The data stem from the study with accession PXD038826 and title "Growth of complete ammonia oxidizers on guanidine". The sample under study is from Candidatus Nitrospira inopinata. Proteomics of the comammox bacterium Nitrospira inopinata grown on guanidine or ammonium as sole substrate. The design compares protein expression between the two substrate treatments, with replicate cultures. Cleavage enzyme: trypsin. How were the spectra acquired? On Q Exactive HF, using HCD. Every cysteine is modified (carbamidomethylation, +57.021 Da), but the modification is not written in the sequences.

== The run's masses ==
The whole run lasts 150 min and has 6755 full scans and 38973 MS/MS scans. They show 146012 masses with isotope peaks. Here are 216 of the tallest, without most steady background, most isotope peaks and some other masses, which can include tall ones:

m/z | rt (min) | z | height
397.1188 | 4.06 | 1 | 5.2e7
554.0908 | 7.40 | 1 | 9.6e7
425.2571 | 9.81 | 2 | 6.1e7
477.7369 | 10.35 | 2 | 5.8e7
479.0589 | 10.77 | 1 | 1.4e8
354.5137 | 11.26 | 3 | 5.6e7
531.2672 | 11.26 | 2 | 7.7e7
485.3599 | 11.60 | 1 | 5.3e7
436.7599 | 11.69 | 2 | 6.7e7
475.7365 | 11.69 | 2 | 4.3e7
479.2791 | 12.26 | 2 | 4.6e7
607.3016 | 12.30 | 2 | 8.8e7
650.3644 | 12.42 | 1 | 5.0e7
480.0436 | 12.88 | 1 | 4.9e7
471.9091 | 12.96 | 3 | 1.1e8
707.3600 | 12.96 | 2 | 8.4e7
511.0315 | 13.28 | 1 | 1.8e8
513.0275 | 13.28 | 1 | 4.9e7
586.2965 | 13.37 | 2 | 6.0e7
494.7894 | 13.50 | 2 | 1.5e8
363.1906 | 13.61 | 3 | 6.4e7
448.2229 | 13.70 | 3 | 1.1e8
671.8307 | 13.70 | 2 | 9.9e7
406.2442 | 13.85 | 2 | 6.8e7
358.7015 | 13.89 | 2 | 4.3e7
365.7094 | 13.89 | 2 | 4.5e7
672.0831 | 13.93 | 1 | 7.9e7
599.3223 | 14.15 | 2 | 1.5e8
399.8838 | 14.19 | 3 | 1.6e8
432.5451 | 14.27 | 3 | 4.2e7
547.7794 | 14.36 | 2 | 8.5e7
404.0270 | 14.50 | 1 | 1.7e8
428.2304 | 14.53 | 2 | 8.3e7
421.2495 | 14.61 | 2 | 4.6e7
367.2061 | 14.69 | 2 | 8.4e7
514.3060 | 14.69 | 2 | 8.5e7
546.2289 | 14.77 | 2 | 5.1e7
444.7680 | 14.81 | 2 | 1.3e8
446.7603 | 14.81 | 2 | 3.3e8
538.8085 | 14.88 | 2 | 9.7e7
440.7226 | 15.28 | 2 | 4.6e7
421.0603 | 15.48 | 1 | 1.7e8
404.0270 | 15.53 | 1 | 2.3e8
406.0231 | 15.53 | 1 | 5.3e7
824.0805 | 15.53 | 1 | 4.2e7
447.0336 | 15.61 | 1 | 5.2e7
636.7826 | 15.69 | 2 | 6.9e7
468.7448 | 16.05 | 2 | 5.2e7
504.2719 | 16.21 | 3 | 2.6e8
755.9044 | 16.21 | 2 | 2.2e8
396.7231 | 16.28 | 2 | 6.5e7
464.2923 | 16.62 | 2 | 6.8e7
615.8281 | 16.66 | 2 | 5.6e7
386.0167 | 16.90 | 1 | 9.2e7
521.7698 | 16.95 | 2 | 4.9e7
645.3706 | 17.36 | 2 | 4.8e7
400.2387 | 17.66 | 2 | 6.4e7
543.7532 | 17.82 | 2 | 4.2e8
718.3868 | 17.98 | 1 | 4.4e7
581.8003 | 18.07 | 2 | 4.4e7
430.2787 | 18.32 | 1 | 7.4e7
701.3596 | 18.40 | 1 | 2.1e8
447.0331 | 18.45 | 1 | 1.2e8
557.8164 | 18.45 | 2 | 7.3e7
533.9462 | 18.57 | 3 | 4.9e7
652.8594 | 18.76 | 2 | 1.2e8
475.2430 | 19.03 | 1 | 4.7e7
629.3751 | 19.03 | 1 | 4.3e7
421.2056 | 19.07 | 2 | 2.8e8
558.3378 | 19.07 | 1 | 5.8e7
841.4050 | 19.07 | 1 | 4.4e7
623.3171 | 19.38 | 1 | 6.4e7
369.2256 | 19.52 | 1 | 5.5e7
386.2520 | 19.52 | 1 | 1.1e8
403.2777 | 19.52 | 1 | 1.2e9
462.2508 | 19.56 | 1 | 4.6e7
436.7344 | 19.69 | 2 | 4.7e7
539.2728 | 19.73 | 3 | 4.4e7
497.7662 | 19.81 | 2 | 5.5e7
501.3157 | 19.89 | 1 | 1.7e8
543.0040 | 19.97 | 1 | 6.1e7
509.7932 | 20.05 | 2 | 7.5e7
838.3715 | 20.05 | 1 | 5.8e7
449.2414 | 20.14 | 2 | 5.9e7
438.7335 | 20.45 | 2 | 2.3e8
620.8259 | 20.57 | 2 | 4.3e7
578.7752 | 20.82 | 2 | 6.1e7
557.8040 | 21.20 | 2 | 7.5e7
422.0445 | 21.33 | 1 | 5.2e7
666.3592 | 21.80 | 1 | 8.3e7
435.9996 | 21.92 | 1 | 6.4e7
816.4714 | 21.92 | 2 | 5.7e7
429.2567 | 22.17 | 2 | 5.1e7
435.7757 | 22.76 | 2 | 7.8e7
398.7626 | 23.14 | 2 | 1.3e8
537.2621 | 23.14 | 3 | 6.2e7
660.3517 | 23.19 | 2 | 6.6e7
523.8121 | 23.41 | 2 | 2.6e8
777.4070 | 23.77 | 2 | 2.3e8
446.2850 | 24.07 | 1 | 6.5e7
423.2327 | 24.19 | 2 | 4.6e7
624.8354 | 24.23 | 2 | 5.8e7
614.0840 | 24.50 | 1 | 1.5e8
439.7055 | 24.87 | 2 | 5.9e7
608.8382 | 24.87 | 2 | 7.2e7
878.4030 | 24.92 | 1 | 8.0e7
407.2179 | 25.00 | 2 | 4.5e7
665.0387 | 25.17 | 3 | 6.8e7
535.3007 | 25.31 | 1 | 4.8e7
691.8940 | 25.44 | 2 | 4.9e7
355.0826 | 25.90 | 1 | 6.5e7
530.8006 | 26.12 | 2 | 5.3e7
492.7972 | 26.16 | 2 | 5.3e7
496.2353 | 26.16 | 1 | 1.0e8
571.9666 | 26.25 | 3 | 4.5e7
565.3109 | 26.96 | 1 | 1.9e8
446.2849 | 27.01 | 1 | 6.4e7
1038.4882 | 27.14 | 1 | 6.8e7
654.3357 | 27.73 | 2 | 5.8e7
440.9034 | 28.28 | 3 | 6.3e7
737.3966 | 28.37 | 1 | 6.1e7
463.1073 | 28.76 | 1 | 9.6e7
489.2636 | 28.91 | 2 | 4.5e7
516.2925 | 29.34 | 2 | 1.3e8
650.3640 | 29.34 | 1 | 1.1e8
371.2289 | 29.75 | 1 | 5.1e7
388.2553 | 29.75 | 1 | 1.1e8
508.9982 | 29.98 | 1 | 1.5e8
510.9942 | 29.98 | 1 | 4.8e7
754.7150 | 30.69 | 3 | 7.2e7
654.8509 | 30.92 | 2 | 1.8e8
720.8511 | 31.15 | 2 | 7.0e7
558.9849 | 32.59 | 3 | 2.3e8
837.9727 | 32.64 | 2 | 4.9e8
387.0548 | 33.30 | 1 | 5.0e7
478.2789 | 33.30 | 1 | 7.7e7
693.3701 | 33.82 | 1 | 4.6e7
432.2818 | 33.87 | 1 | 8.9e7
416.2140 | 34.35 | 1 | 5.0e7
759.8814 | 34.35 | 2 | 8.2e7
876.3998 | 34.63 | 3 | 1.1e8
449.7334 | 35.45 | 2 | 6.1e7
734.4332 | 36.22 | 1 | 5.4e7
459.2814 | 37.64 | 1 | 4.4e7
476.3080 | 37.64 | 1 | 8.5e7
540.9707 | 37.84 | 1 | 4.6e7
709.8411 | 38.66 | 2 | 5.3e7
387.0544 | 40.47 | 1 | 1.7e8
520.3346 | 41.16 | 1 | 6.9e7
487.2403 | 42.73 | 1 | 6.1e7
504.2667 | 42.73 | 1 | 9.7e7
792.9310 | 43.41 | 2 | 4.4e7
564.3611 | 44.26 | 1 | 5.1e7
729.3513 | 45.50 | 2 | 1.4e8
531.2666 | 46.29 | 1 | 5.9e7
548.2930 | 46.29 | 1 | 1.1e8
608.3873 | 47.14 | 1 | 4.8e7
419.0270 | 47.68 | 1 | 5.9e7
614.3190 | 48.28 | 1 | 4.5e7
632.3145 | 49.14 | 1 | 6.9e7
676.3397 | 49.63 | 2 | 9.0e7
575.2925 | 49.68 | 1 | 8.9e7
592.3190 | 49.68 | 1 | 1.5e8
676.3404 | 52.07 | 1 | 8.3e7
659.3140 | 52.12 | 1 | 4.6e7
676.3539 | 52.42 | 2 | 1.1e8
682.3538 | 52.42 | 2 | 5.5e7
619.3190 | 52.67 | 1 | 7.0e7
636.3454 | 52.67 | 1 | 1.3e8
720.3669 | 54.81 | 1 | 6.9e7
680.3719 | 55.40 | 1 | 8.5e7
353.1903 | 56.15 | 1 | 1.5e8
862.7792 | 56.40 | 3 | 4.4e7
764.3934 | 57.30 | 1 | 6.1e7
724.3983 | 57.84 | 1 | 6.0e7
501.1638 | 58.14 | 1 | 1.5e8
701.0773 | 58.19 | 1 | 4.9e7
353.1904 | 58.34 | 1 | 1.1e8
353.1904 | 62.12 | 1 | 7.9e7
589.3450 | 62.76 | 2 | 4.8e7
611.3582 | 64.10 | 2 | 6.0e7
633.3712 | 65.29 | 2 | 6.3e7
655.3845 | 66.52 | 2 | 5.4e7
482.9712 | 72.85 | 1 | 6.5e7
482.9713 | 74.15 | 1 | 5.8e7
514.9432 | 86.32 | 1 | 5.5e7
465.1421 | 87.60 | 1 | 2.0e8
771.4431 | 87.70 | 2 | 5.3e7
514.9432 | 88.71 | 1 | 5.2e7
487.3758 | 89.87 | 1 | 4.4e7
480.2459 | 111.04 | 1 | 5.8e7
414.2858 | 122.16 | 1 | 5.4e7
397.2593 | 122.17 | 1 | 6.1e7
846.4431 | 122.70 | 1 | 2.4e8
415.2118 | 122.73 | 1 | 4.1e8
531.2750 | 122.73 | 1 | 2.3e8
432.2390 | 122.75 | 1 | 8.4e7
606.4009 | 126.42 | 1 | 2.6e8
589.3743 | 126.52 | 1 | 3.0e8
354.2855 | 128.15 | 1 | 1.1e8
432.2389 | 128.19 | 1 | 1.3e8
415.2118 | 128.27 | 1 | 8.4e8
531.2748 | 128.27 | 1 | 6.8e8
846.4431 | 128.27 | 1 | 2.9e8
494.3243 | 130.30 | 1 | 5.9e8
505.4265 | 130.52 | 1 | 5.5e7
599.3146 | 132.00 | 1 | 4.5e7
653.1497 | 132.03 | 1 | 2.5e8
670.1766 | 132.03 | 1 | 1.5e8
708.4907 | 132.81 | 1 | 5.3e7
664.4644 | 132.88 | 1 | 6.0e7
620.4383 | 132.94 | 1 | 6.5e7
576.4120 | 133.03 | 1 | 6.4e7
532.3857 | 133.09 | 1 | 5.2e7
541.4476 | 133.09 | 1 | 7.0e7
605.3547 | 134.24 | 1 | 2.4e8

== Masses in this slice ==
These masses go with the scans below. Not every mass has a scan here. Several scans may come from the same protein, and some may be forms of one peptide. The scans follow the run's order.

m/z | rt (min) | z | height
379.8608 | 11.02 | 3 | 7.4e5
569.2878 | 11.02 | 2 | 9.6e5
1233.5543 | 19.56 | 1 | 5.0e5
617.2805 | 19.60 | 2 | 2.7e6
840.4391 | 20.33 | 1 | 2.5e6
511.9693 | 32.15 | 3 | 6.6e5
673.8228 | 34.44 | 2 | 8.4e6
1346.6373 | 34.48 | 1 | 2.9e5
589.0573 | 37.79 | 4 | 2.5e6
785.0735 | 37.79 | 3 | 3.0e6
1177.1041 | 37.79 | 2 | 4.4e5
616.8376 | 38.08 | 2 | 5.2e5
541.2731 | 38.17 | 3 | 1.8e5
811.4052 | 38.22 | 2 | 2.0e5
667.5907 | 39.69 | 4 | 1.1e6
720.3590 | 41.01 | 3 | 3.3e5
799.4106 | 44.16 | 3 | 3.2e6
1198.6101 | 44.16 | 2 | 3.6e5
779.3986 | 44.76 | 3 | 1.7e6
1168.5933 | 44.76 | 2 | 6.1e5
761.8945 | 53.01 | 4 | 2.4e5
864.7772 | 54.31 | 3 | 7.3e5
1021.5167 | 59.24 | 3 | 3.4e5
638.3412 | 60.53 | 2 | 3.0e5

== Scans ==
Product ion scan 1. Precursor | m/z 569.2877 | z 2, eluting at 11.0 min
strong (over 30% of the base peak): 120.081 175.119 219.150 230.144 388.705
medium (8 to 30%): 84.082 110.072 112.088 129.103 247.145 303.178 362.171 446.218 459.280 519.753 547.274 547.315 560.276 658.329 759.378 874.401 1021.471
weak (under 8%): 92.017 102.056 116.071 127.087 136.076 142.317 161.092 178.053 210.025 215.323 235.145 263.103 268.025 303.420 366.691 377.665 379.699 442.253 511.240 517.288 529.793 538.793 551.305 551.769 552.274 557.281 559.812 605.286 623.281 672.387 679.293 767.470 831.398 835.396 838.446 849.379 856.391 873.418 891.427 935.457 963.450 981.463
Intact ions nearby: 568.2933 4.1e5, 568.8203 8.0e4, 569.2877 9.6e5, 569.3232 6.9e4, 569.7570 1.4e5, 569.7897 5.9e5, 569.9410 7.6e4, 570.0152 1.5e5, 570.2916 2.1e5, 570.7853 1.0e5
Match: VFDTTDRQR
Assignment confidence: 99%
Source protein: Uncharacterized protein (NITINOP_3322, A0A0S4L0A4, Candidatus Nitrospira)
Peaks accounted for: 112.088 [imm(R-NH3)], 120.081 [imm(F)], 175.119 [y1], 219.150 [a2], 247.145 [b2], 263.103 [internal-FD], 303.178 [y2], 362.171 [b3], 379.699 [y6-H2O^2], 388.705 [y6^2], 442.253 [y3-NH3], 446.218 [y7^2], 459.280 [y3], 511.240 [y8-NH3^2], 519.753 [y8^2], 557.281 [y4-NH3], 560.276 [parent-H2O^2], 658.329 [y5-NH3], 679.293 [b6], 759.378 [y6-NH3], 835.396 [b7], 873.418 [y7-H2O], 874.401 [y7-NH3], 891.427 [y7], 935.457 [a8], 963.450 [b8], 1021.471 [y8-NH3]

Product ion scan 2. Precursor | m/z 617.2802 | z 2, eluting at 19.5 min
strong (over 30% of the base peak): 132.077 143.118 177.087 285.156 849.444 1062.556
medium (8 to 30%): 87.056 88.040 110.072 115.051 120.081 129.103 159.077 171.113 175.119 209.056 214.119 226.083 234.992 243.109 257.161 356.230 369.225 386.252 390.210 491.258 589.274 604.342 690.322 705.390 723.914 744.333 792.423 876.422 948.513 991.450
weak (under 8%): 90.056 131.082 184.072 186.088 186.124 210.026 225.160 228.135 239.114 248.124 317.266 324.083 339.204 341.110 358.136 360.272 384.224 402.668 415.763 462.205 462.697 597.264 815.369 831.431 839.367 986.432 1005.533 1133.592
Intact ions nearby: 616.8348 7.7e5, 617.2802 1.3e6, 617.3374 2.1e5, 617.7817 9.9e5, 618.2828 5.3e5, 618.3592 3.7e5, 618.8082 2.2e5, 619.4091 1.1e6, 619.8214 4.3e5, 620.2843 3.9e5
Match: NQDSVTHGFASA
Assignment confidence: 99%
Source protein: EfeO-type cupredoxin-like domain-containing protein (NITINOP_0638, A0A0S4KQI3, Candidatus Nitrospira)
Peaks accounted for: 87.056 [a1], 88.040 [imm(D)], 90.056 [y1], 110.072 [imm(H)], 120.081 [imm(F)], 159.077 [y2-H2O], 177.087 [y2], 226.083 [b2-NH3], 243.109 [b2], 248.124 [y3], 341.110 [b3-NH3], 358.136 [b3], 589.274 [y6], 690.322 [y7], 839.367 [b8], 876.422 [y9], 986.432 [b9], 991.450 [y10]

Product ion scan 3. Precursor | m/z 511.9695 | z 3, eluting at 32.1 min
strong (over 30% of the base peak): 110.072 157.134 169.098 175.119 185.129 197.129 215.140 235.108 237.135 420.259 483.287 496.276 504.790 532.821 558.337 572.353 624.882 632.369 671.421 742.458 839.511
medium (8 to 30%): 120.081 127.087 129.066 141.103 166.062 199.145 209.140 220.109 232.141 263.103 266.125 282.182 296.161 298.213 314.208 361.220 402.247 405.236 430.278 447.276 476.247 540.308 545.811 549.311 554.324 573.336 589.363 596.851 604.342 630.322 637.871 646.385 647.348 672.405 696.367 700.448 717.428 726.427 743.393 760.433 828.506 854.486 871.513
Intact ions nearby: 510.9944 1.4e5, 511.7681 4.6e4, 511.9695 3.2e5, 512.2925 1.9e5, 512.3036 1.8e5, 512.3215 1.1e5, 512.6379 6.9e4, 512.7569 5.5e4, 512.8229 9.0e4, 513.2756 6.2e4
Match: not identified
Seems to contain ions of: IAPALQALAR/2 at m/z 512.32, with 175.119 [y1], 185.129 [b2], 282.182 [b3], 430.278 [y4], 558.337 [y5], 671.421 [y6], 742.458 [y7], 839.511 [y8]

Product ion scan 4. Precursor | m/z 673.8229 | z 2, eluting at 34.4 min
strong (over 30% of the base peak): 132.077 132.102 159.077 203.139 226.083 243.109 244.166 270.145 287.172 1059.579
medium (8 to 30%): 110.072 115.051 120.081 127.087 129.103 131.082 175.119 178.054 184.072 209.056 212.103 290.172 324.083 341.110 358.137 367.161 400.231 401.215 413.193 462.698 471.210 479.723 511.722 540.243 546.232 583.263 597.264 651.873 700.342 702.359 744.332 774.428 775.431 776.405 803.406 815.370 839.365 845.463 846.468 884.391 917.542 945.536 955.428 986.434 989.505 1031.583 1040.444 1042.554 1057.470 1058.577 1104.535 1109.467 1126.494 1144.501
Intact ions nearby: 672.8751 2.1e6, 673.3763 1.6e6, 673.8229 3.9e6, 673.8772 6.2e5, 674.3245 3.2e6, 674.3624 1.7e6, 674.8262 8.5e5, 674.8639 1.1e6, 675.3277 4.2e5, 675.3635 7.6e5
Against scan 2, the neutral mass is about 113.09 Da heavier. Shared peaks include scan 2's b2, b3, b8 and b9. Moved by the same mass: scan 2's y1 to 203.139 (y2 here), y2 to 290.172 (y3 here), y6 to 702.359 (y7 here), y7 to 803.406 (y8 here), y9 to 989.505 (y10 here).
Match: NQDSVTHGFASAL
Assignment confidence: 99%
Source protein: EfeO-type cupredoxin-like domain-containing protein (NITINOP_0638, A0A0S4KQI3, Candidatus Nitrospira)
Peaks accounted for: 110.072 [imm(H)], 120.081 [imm(F)], 132.102 [y1], 203.139 [y2], 226.083 [b2-NH3], 243.109 [b2], 290.172 [y3], 341.110 [b3-NH3], 358.137 [b3], 413.193 [internal-HGFA], 702.359 [y7], 803.406 [y8], 839.365 [b8], 986.434 [b9], 989.505 [y10], 1040.444 [b10-NH3], 1057.470 [b10], 1104.535 [y11], 1126.494 [b11-H2O], 1144.501 [b11]

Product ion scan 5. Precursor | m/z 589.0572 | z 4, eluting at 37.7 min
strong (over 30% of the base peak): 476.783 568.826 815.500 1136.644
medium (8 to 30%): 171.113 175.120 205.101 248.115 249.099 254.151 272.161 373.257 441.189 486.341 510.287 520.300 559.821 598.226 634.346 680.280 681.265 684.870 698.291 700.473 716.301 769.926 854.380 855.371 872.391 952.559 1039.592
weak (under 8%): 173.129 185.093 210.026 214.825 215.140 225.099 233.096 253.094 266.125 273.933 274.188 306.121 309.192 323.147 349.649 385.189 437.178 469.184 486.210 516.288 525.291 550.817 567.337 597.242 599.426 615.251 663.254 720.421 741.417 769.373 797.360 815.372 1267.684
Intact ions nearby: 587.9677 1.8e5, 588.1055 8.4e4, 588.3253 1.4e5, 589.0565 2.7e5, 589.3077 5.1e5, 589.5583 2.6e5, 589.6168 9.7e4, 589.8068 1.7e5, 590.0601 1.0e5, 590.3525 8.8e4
Match: QHGYETVGITMPSHDTIIVVR
Assignment confidence: 99%
Source protein: EfeO-type cupredoxin-like domain-containing protein (NITINOP_0638, A0A0S4KQI3, Candidatus Nitrospira)
Peaks accounted for: 171.113 [internal-GI], 175.120 [y1], 185.093 [internal-PS], 205.101 [internal-TM-CO], 215.140 [internal-IT], 225.099 [internal-SH], 233.096 [internal-TM], 248.115 [b2-H2O], 249.099 [b2-NH3], 253.094 [internal-HD], 254.151 [internal-GIT-H2O], 266.125 [b2], 272.161 [internal-GIT], 274.188 [y2], 306.121 [b3-NH3], 323.147 [b3], 349.649 [b6-H2O^2], 373.257 [y3], 437.178 [internal-PSHD], 469.184 [b4-NH3], 476.783 [y8^2], 486.210 [b4], 486.341 [y4], 520.300 [y9^2], 559.821 [y10-H2O^2], 568.826 [y10^2], 597.242 [b5-H2O], 598.226 [b5-NH3], 599.426 [y5], 615.251 [b5], 634.346 [y11^2], 684.870 [y12^2], 698.291 [b6-H2O], 700.473 [y6], 716.301 [b6], 741.417 [y13^2], 769.926 [y14^2], 797.360 [b7-H2O], 815.372 [b7], 815.500 [y7], 854.380 [b8-H2O], 855.371 [b8-NH3], 872.391 [b8], 952.559 [y8], 1039.592 [y9], 1136.644 [y10], 1267.684 [y11]

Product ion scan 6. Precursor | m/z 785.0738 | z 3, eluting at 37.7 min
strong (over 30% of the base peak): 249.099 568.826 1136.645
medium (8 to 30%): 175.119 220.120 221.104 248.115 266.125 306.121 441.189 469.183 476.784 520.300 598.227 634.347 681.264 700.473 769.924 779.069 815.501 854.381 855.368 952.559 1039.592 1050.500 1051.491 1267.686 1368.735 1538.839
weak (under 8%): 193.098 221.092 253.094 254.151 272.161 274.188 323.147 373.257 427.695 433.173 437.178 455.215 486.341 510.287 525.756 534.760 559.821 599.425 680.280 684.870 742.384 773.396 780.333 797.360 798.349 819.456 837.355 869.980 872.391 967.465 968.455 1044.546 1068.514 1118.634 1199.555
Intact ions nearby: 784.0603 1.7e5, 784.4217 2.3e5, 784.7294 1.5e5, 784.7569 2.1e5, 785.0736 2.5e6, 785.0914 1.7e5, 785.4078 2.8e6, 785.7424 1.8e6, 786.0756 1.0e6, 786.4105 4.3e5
Same neutral mass as scan 5, at another charge and at about the same time. The peaks in common include that scan's y9, y9^2, y10, y10^2, y11, y11^2, y12^2 and y14^2.
Match: QHGYETVGITMPSHDTIIVVR
Assignment confidence: 99%
Source protein: EfeO-type cupredoxin-like domain-containing protein (NITINOP_0638, A0A0S4KQI3, Candidatus Nitrospira)
Peaks accounted for: 175.119 [y1], 193.098 [internal-GY-CO], 221.092 [internal-GY], 248.115 [b2-H2O], 249.099 [b2-NH3], 253.094 [internal-HD], 254.151 [internal-GIT-H2O], 266.125 [b2], 272.161 [internal-GIT], 274.188 [y2], 306.121 [b3-NH3], 323.147 [b3], 373.257 [y3], 427.695 [b8-H2O^2], 437.178 [internal-PSHD], 469.183 [b4-NH3], 476.784 [y8^2], 486.341 [y4], 520.300 [y9^2], 534.760 [b10-H2O^2], 559.821 [y10-H2O^2], 568.826 [y10^2], 598.227 [b5-NH3], 599.425 [y5], 634.347 [y11^2], 684.870 [y12^2], 700.473 [y6], 742.384 [y20^3], 769.924 [y14^2], 779.069 [parent-H2O^3], 797.360 [b7-H2O], 798.349 [b7-NH3], 815.501 [y7], 819.456 [y15^2], 854.381 [b8-H2O], 855.368 [b8-NH3], 869.980 [y16^2], 872.391 [b8], 952.559 [y8], 967.465 [b9-H2O], 968.455 [b9-NH3], 1039.592 [y9], 1044.546 [y19^2], 1068.514 [b10-H2O], 1118.634 [y10-H2O], 1136.645 [y10], 1199.555 [b11-H2O], 1267.686 [y11], 1368.735 [y12], 1538.839 [y14]

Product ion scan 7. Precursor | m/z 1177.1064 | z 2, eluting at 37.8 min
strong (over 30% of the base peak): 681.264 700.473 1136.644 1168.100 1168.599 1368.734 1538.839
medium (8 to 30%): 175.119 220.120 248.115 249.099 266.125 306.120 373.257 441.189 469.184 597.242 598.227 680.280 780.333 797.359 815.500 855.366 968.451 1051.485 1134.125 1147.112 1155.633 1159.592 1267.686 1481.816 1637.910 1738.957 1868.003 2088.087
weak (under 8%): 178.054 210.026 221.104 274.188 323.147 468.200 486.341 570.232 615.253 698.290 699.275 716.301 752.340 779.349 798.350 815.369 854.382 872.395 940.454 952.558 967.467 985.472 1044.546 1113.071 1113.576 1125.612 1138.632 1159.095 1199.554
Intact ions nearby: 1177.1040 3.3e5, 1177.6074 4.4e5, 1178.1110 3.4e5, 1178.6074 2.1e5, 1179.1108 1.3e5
Same neutral mass as scan 6, in a different charge state and at about the same time. The peaks in common include that scan's y6, y7, y8, y10, y11, y12, y14 and y19^2.
Match: QHGYETVGITMPSHDTIIVVR
Assignment confidence: 99%
Source protein: EfeO-type cupredoxin-like domain-containing protein (NITINOP_0638, A0A0S4KQI3, Candidatus Nitrospira)
Peaks accounted for: 175.119 [y1], 248.115 [b2-H2O], 249.099 [b2-NH3], 266.125 [b2], 274.188 [y2], 306.120 [b3-NH3], 323.147 [b3], 373.257 [y3], 468.200 [b4-H2O], 469.184 [b4-NH3], 486.341 [y4], 597.242 [b5-H2O], 598.227 [b5-NH3], 615.253 [b5], 698.290 [b6-H2O], 699.275 [b6-NH3], 700.473 [y6], 716.301 [b6], 797.359 [b7-H2O], 798.350 [b7-NH3], 815.369 [b7], 815.500 [y7], 854.382 [b8-H2O], 855.366 [b8-NH3], 872.395 [b8], 952.558 [y8], 967.467 [b9-H2O], 968.451 [b9-NH3], 985.472 [b9], 1044.546 [y19^2], 1113.071 [y20^2], 1113.576 [y20^2+i], 1136.644 [y10], 1168.100 [parent-H2O^2], 1168.599 [parent-NH3^2], 1199.554 [b11-H2O], 1267.686 [y11], 1368.734 [y12], 1481.816 [y13], 1538.839 [y14], 1637.910 [y15], 1738.957 [y16], 1868.003 [y17], 2088.087 [y19]

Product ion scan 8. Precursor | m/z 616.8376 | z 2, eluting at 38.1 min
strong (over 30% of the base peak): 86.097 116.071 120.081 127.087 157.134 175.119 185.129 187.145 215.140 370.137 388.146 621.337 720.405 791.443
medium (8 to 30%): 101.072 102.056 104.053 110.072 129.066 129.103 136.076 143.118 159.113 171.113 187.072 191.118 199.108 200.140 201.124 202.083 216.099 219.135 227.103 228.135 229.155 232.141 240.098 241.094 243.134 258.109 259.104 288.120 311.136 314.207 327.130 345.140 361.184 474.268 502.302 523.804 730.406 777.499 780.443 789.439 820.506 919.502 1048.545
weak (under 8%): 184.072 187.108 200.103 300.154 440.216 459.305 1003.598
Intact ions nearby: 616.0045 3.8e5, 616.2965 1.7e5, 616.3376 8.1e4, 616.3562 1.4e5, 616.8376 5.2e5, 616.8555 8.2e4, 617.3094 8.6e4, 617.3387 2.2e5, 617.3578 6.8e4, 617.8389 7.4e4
Match: ALEQAVFLEGR
Assignment confidence: 99%
Source protein: Uncharacterized protein (NITINOP_3322, A0A0S4L0A4, Candidatus Nitrospira)
Peaks accounted for: 86.097 [imm(L/I)], 101.072 [imm(Q)], 102.056 [imm(E)], 120.081 [imm(F)], 157.134 [a2], 175.119 [y1], 185.129 [b2], 232.141 [y2], 300.154 [internal-LEG], 361.184 [y3], 474.268 [y4], 621.337 [y5], 720.405 [y6], 791.443 [y7], 919.502 [y8], 1048.545 [y9]

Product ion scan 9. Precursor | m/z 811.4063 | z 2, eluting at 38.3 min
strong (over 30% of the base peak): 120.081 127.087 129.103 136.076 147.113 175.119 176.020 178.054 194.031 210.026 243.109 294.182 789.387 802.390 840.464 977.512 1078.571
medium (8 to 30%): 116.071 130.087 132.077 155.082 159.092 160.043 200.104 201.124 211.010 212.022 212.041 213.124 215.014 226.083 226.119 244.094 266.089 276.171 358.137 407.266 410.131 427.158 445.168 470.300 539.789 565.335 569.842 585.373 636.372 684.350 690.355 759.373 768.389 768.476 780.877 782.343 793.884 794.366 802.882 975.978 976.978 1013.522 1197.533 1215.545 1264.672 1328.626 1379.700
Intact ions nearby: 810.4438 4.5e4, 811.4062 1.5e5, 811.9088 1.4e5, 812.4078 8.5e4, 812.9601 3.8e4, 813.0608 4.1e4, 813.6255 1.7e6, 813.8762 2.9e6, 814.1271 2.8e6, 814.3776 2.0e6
Relative to scan 4, this peptide measures about 275.17 Da heavier. Shared peaks include scan 4's b2 and b3. Moved by the same mass: scan 4's y1 to 407.266 (y3 here), y3 to 565.335 (y5 here), y8 to 1078.571 (y10 here), y10 to 1264.672 (y12 here), y11 to 1379.700 (y13 here).
Match: NQDSVTHGFASALFK
Assignment confidence: 99%
Source protein: EfeO-type cupredoxin-like domain-containing protein (NITINOP_0638, A0A0S4KQI3, Candidatus Nitrospira)
Peaks accounted for: 120.081 [imm(F)], 129.103 [y1-H2O], 130.087 [y1-NH3], 147.113 [y1], 201.124 [internal-VT], 226.083 [b2-NH3], 243.109 [b2], 244.094 [internal-QD], 276.171 [y2-H2O], 294.182 [y2], 358.137 [b3], 407.266 [y3], 427.158 [b4-H2O], 445.168 [b4], 539.789 [y10^2], 565.335 [y5], 636.372 [y6], 690.355 [y13^2], 782.343 [b7], 840.464 [y8], 1078.571 [y10], 1197.533 [b12-H2O], 1215.545 [b12], 1264.672 [y12], 1328.626 [b13], 1379.700 [y13]

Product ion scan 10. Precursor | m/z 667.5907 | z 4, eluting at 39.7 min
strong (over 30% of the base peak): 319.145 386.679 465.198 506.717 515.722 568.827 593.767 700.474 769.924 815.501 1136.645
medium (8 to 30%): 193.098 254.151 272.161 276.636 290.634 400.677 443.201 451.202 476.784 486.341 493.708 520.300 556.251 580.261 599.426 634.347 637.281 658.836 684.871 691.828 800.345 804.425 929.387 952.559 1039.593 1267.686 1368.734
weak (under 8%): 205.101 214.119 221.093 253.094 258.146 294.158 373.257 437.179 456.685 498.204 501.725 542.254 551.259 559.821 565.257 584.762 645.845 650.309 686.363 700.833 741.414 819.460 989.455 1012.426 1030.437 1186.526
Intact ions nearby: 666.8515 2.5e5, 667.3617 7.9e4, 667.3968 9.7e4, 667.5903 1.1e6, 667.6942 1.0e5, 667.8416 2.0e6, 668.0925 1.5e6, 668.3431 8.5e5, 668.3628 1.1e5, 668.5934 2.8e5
Relative to scan 5, the neutral mass is about 314.13 Da heavier. Shared peaks include that scan's y9^2, y10, y10^2, y11, y11^2, y12^2, y13^2 and y14^2. Moved by the same mass: that scan's b2 to 580.261 (b4 here), b3 to 637.281 (b5 here), b4 to 800.345 (b6 here), b5 to 929.387 (b7 here), b6 to 1030.437 (b8 here).
Match: (carb)-DRQHGYETVGITMPSHDTIIVVR
Assignment confidence: 80%
Not ruled out: something unlisted [20%]
Source protein: EfeO-type cupredoxin-like domain-containing protein (NITINOP_0638, A0A0S4KQI3, Candidatus Nitrospira), if the peptide is right
Peaks accounted for: 193.098 [internal-GY-CO], 221.093 [internal-GY], 253.094 [internal-HD], 254.151 [internal-GIT-H2O], 258.146 [internal-TVG], 272.161 [internal-GIT], 290.634 [b4^2], 319.145 [b5^2], 373.257 [y3], 400.677 [b6^2], 437.179 [internal-PSHD], 443.201 [b3], 456.685 [b7-NH3^2], 465.198 [b7^2], 476.784 [y8^2], 486.341 [y4], 506.717 [b8-H2O^2], 515.722 [b8^2], 520.300 [y9^2], 556.251 [b9-H2O^2], 559.821 [y10-H2O^2], 565.257 [b9^2], 568.827 [y10^2], 580.261 [b4], 584.762 [b10-H2O^2], 593.767 [b10^2], 599.426 [y5], 634.347 [y11^2], 637.281 [b5], 650.309 [b11^2], 684.871 [y12^2], 691.828 [b12-H2O^2], 700.474 [y6], 700.833 [b12^2], 741.414 [y13^2], 769.924 [y14^2], 800.345 [b6], 815.501 [y7], 819.460 [y15^2], 929.387 [b7], 952.559 [y8], 1012.426 [b8-H2O], 1030.437 [b8], 1039.593 [y9], 1136.645 [y10], 1186.526 [b10], 1267.686 [y11], 1368.734 [y12]

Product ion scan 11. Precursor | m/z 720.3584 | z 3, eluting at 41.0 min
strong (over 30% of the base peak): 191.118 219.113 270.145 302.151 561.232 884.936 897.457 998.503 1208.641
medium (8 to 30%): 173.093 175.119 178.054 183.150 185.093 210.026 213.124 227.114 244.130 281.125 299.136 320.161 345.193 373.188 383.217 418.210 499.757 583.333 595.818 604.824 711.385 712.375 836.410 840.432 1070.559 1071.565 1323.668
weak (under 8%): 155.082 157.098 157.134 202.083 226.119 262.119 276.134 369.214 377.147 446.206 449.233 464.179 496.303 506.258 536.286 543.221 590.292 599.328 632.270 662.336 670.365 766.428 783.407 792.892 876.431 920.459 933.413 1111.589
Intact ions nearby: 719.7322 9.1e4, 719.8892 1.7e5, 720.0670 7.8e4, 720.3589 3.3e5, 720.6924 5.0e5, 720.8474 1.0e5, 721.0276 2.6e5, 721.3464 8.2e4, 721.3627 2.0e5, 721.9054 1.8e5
Match: FATAPSNFDPLTGGAESIRHA
Assignment confidence: 99%
Source protein: EfeO-type cupredoxin-like domain-containing protein (NITINOP_0638, A0A0S4KQI3, Candidatus Nitrospira)
Peaks accounted for: 155.082 [internal-AT-H2O], 157.098 [internal-PS-CO], 173.093 [internal-AT], 185.093 [internal-PS], 191.118 [a2], 202.083 [internal-SN], 219.113 [b2], 226.119 [internal-ATA-H2O], 227.114 [y2], 244.130 [internal-ATA], 262.119 [internal-NF], 270.145 [internal-TAP], 281.125 [internal-PSN-H2O], 299.136 [internal-PSN], 302.151 [b3-H2O], 320.161 [b3], 369.214 [internal-PLTG], 373.188 [b4-H2O], 377.147 [internal-NFD], 383.217 [y3], 446.206 [internal-PSNF], 449.233 [y9^2], 464.179 [internal-SNFD], 496.303 [y4], 499.757 [y10^2], 561.232 [internal-PSNFD], 583.333 [y5], 595.818 [y12-H2O^2], 604.824 [y12^2], 662.336 [y13^2], 712.375 [y6], 783.407 [y7], 792.892 [y15^2], 840.432 [y8], 876.431 [y17-NH3^2], 884.936 [y17^2], 897.457 [y9], 920.459 [y18^2], 933.413 [b9-H2O], 998.503 [y10], 1111.589 [y11], 1208.641 [y12], 1323.668 [y13]

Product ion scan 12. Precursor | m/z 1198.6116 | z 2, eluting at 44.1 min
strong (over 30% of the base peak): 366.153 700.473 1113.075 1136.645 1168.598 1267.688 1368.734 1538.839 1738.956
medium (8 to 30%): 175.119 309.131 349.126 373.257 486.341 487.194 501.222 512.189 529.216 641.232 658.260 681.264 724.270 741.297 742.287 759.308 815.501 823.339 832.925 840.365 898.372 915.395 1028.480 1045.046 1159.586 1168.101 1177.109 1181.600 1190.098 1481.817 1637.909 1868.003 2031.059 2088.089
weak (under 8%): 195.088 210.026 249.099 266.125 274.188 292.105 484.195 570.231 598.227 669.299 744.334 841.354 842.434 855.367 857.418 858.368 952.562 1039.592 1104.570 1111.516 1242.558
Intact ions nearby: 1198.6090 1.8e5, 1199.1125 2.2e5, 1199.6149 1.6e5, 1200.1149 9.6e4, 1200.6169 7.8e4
Relative to scan 5, the neutral mass is about 43.01 Da heavier. The peaks in common include scan 5's y3, y4, y6, y7, y8, y9, y10 and y11. Moved by the same mass: that scan's b2 to 309.131, b3 to 366.153, b4 to 529.216, b5 to 658.260, b6 to 759.308.
Match: (carb)-QHGYETVGITMPSHDTIIVVR
Assignment confidence: 80%
Not ruled out: something unlisted [20%]
Source protein: EfeO-type cupredoxin-like domain-containing protein (NITINOP_0638, A0A0S4KQI3, Candidatus Nitrospira), if the peptide is right
Peaks accounted for: 175.119 [y1], 195.088 [internal-HG], 274.188 [y2], 292.105 [b2-NH3], 309.131 [b2], 349.126 [b3-NH3], 366.153 [b3], 373.257 [y3], 486.341 [y4], 487.194 [internal-HGYE], 501.222 [a4], 512.189 [b4-NH3], 529.216 [b4], 641.232 [b5-NH3], 658.260 [b5], 700.473 [y6], 741.297 [b6-H2O], 742.287 [b6-NH3], 759.308 [b6], 815.501 [y7], 840.365 [b7-H2O], 841.354 [b7-NH3], 858.368 [b7], 898.372 [b8-NH3], 915.395 [b8], 952.562 [y8], 1028.480 [b9], 1039.592 [y9], 1104.570 [y20-NH3^2], 1111.516 [b10-H2O], 1113.075 [y20^2], 1136.645 [y10], 1190.098 [parent-NH3^2], 1242.558 [b11-H2O], 1267.688 [y11], 1368.734 [y12], 1481.817 [y13], 1538.839 [y14], 1637.909 [y15], 1738.956 [y16], 1868.003 [y17], 2031.059 [y18], 2088.089 [y19]

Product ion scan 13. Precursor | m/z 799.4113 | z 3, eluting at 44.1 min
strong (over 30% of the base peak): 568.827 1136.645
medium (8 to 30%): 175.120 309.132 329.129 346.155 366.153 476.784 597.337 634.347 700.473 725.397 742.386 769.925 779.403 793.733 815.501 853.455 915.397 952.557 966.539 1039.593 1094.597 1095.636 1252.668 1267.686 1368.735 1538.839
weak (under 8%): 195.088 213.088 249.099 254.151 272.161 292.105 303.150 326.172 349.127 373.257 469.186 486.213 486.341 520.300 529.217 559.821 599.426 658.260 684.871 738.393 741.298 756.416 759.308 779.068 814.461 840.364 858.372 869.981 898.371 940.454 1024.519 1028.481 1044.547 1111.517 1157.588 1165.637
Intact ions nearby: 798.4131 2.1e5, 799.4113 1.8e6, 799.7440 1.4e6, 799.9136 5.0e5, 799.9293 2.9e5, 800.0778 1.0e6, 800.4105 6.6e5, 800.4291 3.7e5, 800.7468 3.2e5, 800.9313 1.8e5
Relative to scan 5, the neutral mass is about 43.01 Da heavier. Recurring here: that scan's y9, y9^2, y10, y10^2, y11, y11^2, y12^2 and y14^2. Moved by the same mass: that scan's b2 to 309.132, b3 to 366.153, b4 to 529.217, b5 to 658.260, b6 to 759.308.
Match: (carb)-QHGYETVGITMPSHDTIIVVR
Assignment confidence: 90%
Source protein: EfeO-type cupredoxin-like domain-containing protein (NITINOP_0638, A0A0S4KQI3, Candidatus Nitrospira)
Peaks accounted for: 175.120 [y1], 195.088 [internal-HG], 254.151 [internal-GIT-H2O], 272.161 [internal-GIT], 292.105 [b2-NH3], 309.132 [b2], 349.127 [b3-NH3], 366.153 [b3], 373.257 [y3], 476.784 [y8^2], 486.341 [y4], 520.300 [y9^2], 529.217 [b4], 559.821 [y10-H2O^2], 568.827 [y10^2], 599.426 [y5], 634.347 [y11^2], 658.260 [b5], 684.871 [y12^2], 700.473 [y6], 741.298 [b6-H2O], 742.386 [y20^3], 759.308 [b6], 769.925 [y14^2], 793.733 [parent-NH3^3], 815.501 [y7], 840.364 [b7-H2O], 858.372 [b7], 869.981 [y16^2], 898.371 [b8-NH3], 915.397 [b8], 952.557 [y8], 1028.481 [b9], 1039.593 [y9], 1044.547 [y19^2], 1111.517 [b10-H2O], 1136.645 [y10], 1267.686 [y11], 1368.735 [y12], 1538.839 [y14]

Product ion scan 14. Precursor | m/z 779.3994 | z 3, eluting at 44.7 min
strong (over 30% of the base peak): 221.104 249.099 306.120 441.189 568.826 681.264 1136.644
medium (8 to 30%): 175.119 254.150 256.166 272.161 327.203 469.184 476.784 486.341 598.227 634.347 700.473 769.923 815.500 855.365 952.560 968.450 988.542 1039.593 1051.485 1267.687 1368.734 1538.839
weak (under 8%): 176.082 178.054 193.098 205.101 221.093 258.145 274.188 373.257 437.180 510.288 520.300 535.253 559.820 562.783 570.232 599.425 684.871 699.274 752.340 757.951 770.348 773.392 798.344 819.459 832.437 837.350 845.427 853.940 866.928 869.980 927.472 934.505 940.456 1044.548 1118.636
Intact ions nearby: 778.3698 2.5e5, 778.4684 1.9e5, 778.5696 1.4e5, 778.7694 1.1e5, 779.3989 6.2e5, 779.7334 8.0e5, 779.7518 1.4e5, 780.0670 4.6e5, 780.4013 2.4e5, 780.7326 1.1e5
Against scan 7, this peptide measures about 17.02 Da lighter. The peaks in common include that scan's y6, y7, y8, y10, y11, y12, y14 and y19^2. Shifted by that mass: scan 7's b2 to 249.099, b3 to 306.120, b5 to 598.227, b6 to 699.274, b7 to 798.344.
Match: (pyro)-QHGYETVGITMPSHDTIIVVR
Assignment confidence: 99%
Source protein: EfeO-type cupredoxin-like domain-containing protein (NITINOP_0638, A0A0S4KQI3, Candidatus Nitrospira)
Peaks accounted for: 175.119 [y1], 193.098 [internal-GY-CO], 221.093 [internal-GY], 221.104 [a2], 249.099 [b2], 254.150 [internal-GIT-H2O], 258.145 [internal-TVG], 272.161 [internal-GIT], 274.188 [y2], 306.120 [b3], 373.257 [y3], 437.180 [internal-PSHD], 441.189 [a4], 469.184 [b4], 476.784 [y8^2], 486.341 [y4], 520.300 [y9^2], 535.253 [b10^2], 559.820 [y10-H2O^2], 568.826 [y10^2], 570.232 [a5], 598.227 [b5], 599.425 [y5], 634.347 [y11^2], 681.264 [b6-H2O], 684.871 [y12^2], 699.274 [b6], 700.473 [y6], 752.340 [b14-H2O^2], 769.923 [y14^2], 770.348 [a7], 773.392 [parent-H2O^3], 798.344 [b7], 815.500 [y7], 819.459 [y15^2], 837.350 [b8-H2O], 855.365 [b8], 869.980 [y16^2], 934.505 [y17^2], 940.456 [a9], 952.560 [y8], 968.450 [b9], 1039.593 [y9], 1044.548 [y19^2], 1051.485 [b10-H2O], 1118.636 [y10-H2O], 1136.644 [y10], 1267.687 [y11], 1368.734 [y12], 1538.839 [y14]

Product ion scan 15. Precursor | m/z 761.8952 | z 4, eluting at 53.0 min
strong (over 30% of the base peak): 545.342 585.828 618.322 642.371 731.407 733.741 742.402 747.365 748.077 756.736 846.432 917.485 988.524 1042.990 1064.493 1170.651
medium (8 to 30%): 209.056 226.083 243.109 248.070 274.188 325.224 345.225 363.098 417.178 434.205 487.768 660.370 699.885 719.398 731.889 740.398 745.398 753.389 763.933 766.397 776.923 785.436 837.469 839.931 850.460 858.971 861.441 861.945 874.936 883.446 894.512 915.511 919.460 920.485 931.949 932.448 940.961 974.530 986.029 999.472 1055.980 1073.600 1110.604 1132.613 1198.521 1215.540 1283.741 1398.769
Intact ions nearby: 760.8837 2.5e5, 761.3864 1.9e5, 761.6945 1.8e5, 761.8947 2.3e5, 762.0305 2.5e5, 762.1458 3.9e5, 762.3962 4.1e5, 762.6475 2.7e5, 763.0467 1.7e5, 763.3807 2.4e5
Match: NQDSVTHGFASALFK(carb)DIPVKVEGGTEVR
Assignment confidence: 40%
Not ruled out: something unlisted [60%]
Source protein: EfeO-type cupredoxin-like domain-containing protein (NITINOP_0638, A0A0S4KQI3, Candidatus Nitrospira), if the peptide is right
Peaks accounted for: 226.083 [b2-NH3], 243.109 [b2], 274.188 [y2], 325.224 [internal-PVK], 434.205 [internal-FK(carb)D], 487.768 [y9^2], 585.828 [y11^2], 618.322 [y6], 642.371 [y12^2], 699.885 [y13^2], 747.365 [y7], 776.923 [y14-NH3^2], 785.436 [y14^2], 846.432 [y8], 850.460 [y15-NH3^2], 858.971 [y15^2], 915.511 [y16^2], 974.530 [y9], 986.029 [y18-NH3^2], 1073.600 [y10], 1170.651 [y11], 1198.521 [b12-NH3], 1215.540 [b12], 1283.741 [y12], 1398.769 [y13]

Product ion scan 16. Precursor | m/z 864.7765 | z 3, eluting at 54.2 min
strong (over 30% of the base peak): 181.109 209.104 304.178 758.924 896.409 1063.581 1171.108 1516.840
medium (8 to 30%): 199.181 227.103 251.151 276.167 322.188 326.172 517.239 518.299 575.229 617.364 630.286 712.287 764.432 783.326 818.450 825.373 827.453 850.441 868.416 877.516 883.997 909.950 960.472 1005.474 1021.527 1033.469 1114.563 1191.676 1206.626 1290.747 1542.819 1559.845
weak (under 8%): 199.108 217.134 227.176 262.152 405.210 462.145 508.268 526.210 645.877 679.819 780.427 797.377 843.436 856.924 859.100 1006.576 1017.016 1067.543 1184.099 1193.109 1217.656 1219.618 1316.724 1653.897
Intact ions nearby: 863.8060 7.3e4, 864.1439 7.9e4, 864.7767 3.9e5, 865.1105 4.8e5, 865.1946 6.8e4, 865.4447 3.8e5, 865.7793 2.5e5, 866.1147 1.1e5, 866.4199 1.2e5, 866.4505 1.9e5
Match: HALWCDIHPEVK(carb)GELFVIETR
Assignment confidence: 85%
Not ruled out: something unlisted [15%]
Source protein: EfeO-type cupredoxin-like domain-containing protein (NITINOP_0638, A0A0S4KQI3, Candidatus Nitrospira)
Peaks accounted for: 181.109 [a2], 199.108 [internal-PE-CO], 209.104 [b2], 227.103 [internal-PE], 251.151 [internal-IH], 276.167 [y2], 304.178 [b3-H2O], 322.188 [b3], 326.172 [internal-PEV], 405.210 [y3], 462.145 [internal-WCD], 508.268 [b4], 517.239 [b8^2], 518.299 [y4], 526.210 [internal-CDIH], 575.229 [internal-LWCD], 617.364 [y5], 630.286 [b10^2], 679.819 [b11^2], 764.432 [y6], 780.427 [y13^2], 783.326 [b6], 859.100 [parent-NH3^3], 868.416 [a7], 877.516 [y7], 896.409 [b7], 1005.474 [a8], 1033.469 [b8], 1063.581 [y9], 1184.099 [y19-NH3^2], 1217.656 [y10-NH3], 1219.618 [y20-NH3^2], 1316.724 [y11-NH3], 1542.819 [y13-NH3], 1559.845 [y13]

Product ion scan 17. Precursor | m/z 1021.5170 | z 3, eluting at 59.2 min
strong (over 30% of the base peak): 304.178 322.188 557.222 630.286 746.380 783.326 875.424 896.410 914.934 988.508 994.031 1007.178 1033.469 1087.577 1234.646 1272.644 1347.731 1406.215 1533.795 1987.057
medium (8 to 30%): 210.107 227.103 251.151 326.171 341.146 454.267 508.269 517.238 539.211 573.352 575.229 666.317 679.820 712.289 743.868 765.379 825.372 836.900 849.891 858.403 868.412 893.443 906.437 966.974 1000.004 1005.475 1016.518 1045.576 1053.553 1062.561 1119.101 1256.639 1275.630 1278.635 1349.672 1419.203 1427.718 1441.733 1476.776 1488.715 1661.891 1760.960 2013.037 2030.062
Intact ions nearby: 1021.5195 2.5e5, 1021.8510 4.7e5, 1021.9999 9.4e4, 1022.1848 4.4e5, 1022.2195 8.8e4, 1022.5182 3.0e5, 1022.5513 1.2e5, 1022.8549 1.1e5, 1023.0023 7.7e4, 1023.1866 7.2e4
Relative to scan 16, this peptide measures about 470.22 Da heavier. Shared peaks include scan 16's b3, b4, b6, b7, b8, b8^2, b10^2 and b11^2. Moved by the same mass: scan 16's y2 to 746.380 (y8 here), y3 to 875.424 (y9 here), y4 to 988.508 (y10 here), y5 to 1087.577 (y11 here), y6 to 1234.646 (y12 here).
Match: HALWCDIHPEVK(carb)GELFVIETRGEIGGG
Assignment confidence: 90%
Source protein: EfeO-type cupredoxin-like domain-containing protein (NITINOP_0638, A0A0S4KQI3, Candidatus Nitrospira)
Peaks accounted for: 227.103 [internal-PE], 251.151 [internal-IH], 304.178 [b3-H2O], 322.188 [b3], 326.171 [internal-PEV], 508.269 [b4], 517.238 [b8^2], 575.229 [internal-LWCD], 630.286 [b10^2], 679.820 [b11^2], 746.380 [y8], 765.379 [b12^2], 783.326 [b6], 849.891 [b14-NH3^2], 858.403 [b14^2], 868.412 [a7], 875.424 [y9], 896.410 [b7], 906.437 [b15-NH3^2], 988.508 [y10], 1005.475 [a8], 1033.469 [b8], 1087.577 [y11], 1234.646 [y12], 1347.731 [y13], 1419.203 [y25-NH3^2], 1427.718 [y25^2], 1476.776 [y14], 1533.795 [y15], 2013.037 [y19-NH3], 2030.062 [y19]

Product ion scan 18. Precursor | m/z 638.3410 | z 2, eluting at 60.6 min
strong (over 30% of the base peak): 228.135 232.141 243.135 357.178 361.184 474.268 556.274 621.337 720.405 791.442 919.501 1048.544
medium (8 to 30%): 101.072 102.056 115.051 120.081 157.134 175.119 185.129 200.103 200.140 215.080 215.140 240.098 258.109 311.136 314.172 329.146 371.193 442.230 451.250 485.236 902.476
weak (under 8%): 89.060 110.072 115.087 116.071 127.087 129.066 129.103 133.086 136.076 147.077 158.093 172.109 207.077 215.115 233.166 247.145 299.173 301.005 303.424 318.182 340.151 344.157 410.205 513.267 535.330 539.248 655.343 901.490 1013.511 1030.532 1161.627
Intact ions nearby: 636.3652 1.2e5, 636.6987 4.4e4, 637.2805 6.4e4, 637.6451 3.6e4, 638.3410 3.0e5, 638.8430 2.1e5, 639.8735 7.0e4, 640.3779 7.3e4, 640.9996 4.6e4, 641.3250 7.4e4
Relative to scan 8, this peptide measures about 43.01 Da heavier. Shared peaks include that scan's y2, y3, y4, y5, y6, y7, y8 and y9. Shifted by that mass: that scan's b2 to 228.135.
Match: (carb)-ALEQAVFLEGR
Assignment confidence: 90%
Source protein: Uncharacterized protein (NITINOP_3322, A0A0S4L0A4, Candidatus Nitrospira)
Peaks accounted for: 101.072 [imm(Q)], 102.056 [imm(E)], 115.051 [b1], 120.081 [imm(F)], 158.093 [y1-NH3], 172.109 [internal-QA-CO], 175.119 [y1], 200.103 [internal-QA], 200.140 [a2], 215.115 [y2-NH3], 215.140 [internal-LE-CO], 228.135 [b2], 232.141 [y2], 240.098 [internal-EQ-H2O], 243.135 [internal-LE], 247.145 [internal-VF], 258.109 [internal-EQ], 299.173 [internal-QAV], 311.136 [internal-EQA-H2O], 318.182 [internal-AVF], 329.146 [internal-EQA], 344.157 [y3-NH3], 357.178 [b3], 361.184 [y3], 371.193 [internal-LEQ], 442.230 [internal-LEQA], 451.250 [y8-H2O^2], 474.268 [y4], 485.236 [b4], 539.248 [b5-NH3], 556.274 [b5], 621.337 [y5], 655.343 [b6], 720.405 [y6], 791.442 [y7], 901.490 [y8-H2O], 902.476 [y8-NH3], 919.501 [y8], 1030.532 [y9-H2O], 1048.544 [y9], 1161.627 [y10]

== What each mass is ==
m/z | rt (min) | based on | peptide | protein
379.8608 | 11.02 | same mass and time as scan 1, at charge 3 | VFDTTDRQR | Uncharacterized protein (A0A0S4L0A4)
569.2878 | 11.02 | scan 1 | VFDTTDRQR | Uncharacterized protein (A0A0S4L0A4)
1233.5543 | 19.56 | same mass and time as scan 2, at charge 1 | NQDSVTHGFASA | EfeO-type cupredoxin-like domain-containing protein (A0A0S4KQI3)
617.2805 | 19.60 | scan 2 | NQDSVTHGFASA | EfeO-type cupredoxin-like domain-containing protein (A0A0S4KQI3)
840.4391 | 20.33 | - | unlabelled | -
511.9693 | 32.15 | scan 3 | unlabelled | -
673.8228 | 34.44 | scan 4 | NQDSVTHGFASAL | EfeO-type cupredoxin-like domain-containing protein (A0A0S4KQI3)
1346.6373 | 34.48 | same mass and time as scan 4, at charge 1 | NQDSVTHGFASAL | EfeO-type cupredoxin-like domain-containing protein (A0A0S4KQI3)
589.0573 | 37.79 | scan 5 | QHGYETVGITMPSHDTIIVVR | EfeO-type cupredoxin-like domain-containing protein (A0A0S4KQI3)
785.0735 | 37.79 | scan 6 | QHGYETVGITMPSHDTIIVVR | EfeO-type cupredoxin-like domain-containing protein (A0A0S4KQI3)
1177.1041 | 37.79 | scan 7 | QHGYETVGITMPSHDTIIVVR | EfeO-type cupredoxin-like domain-containing protein (A0A0S4KQI3)
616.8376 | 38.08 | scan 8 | ALEQAVFLEGR | Uncharacterized protein (A0A0S4L0A4)
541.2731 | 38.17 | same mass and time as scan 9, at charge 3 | NQDSVTHGFASALFK | EfeO-type cupredoxin-like domain-containing protein (A0A0S4KQI3)
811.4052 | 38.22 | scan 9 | NQDSVTHGFASALFK | EfeO-type cupredoxin-like domain-containing protein (A0A0S4KQI3)
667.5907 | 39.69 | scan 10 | (carb)-DRQHGYETVGITMPSHDTIIVVR (uncertain) | EfeO-type cupredoxin-like domain-containing protein (A0A0S4KQI3), if the peptide is right
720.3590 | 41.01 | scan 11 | FATAPSNFDPLTGGAESIRHA | EfeO-type cupredoxin-like domain-containing protein (A0A0S4KQI3)
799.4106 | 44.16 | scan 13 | (carb)-QHGYETVGITMPSHDTIIVVR | EfeO-type cupredoxin-like domain-containing protein (A0A0S4KQI3)
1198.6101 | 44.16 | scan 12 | (carb)-QHGYETVGITMPSHDTIIVVR (uncertain) | EfeO-type cupredoxin-like domain-containing protein (A0A0S4KQI3), if the peptide is right
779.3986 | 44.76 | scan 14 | (pyro)-QHGYETVGITMPSHDTIIVVR | EfeO-type cupredoxin-like domain-containing protein (A0A0S4KQI3)
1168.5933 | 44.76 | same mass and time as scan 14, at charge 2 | (pyro)-QHGYETVGITMPSHDTIIVVR | EfeO-type cupredoxin-like domain-containing protein (A0A0S4KQI3)
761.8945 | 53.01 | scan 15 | NQDSVTHGFASALFK(carb)DIPVKVEGGTEVR (only a guess) | EfeO-type cupredoxin-like domain-containing protein (A0A0S4KQI3), if the peptide is right
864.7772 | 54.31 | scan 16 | HALWCDIHPEVK(carb)GELFVIETR | EfeO-type cupredoxin-like domain-containing protein (A0A0S4KQI3)
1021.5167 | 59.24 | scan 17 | HALWCDIHPEVK(carb)GELFVIETRGEIGGG | EfeO-type cupredoxin-like domain-containing protein (A0A0S4KQI3)
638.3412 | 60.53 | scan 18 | (carb)-ALEQAVFLEGR | Uncharacterized protein (A0A0S4L0A4)

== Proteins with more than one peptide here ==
- Scans 1, 8 and 18: 2 peptides of Uncharacterized protein (NITINOP_3322, A0A0S4L0A4, Candidatus Nitrospira). These scans cover residues 74-82 and 193-203 of its 206 residues.
- Scans 2, 4, 5, 6, 7, 9, 11, 13, 14, 16 and 17: 7 peptides of EfeO-type cupredoxin-like domain-containing protein (NITINOP_0638, A0A0S4KQI3, Candidatus Nitrospira). These scans cover residues 52-87 and 119-164 of its 164 residues. Scans 10, 12 and 15 may belong here too.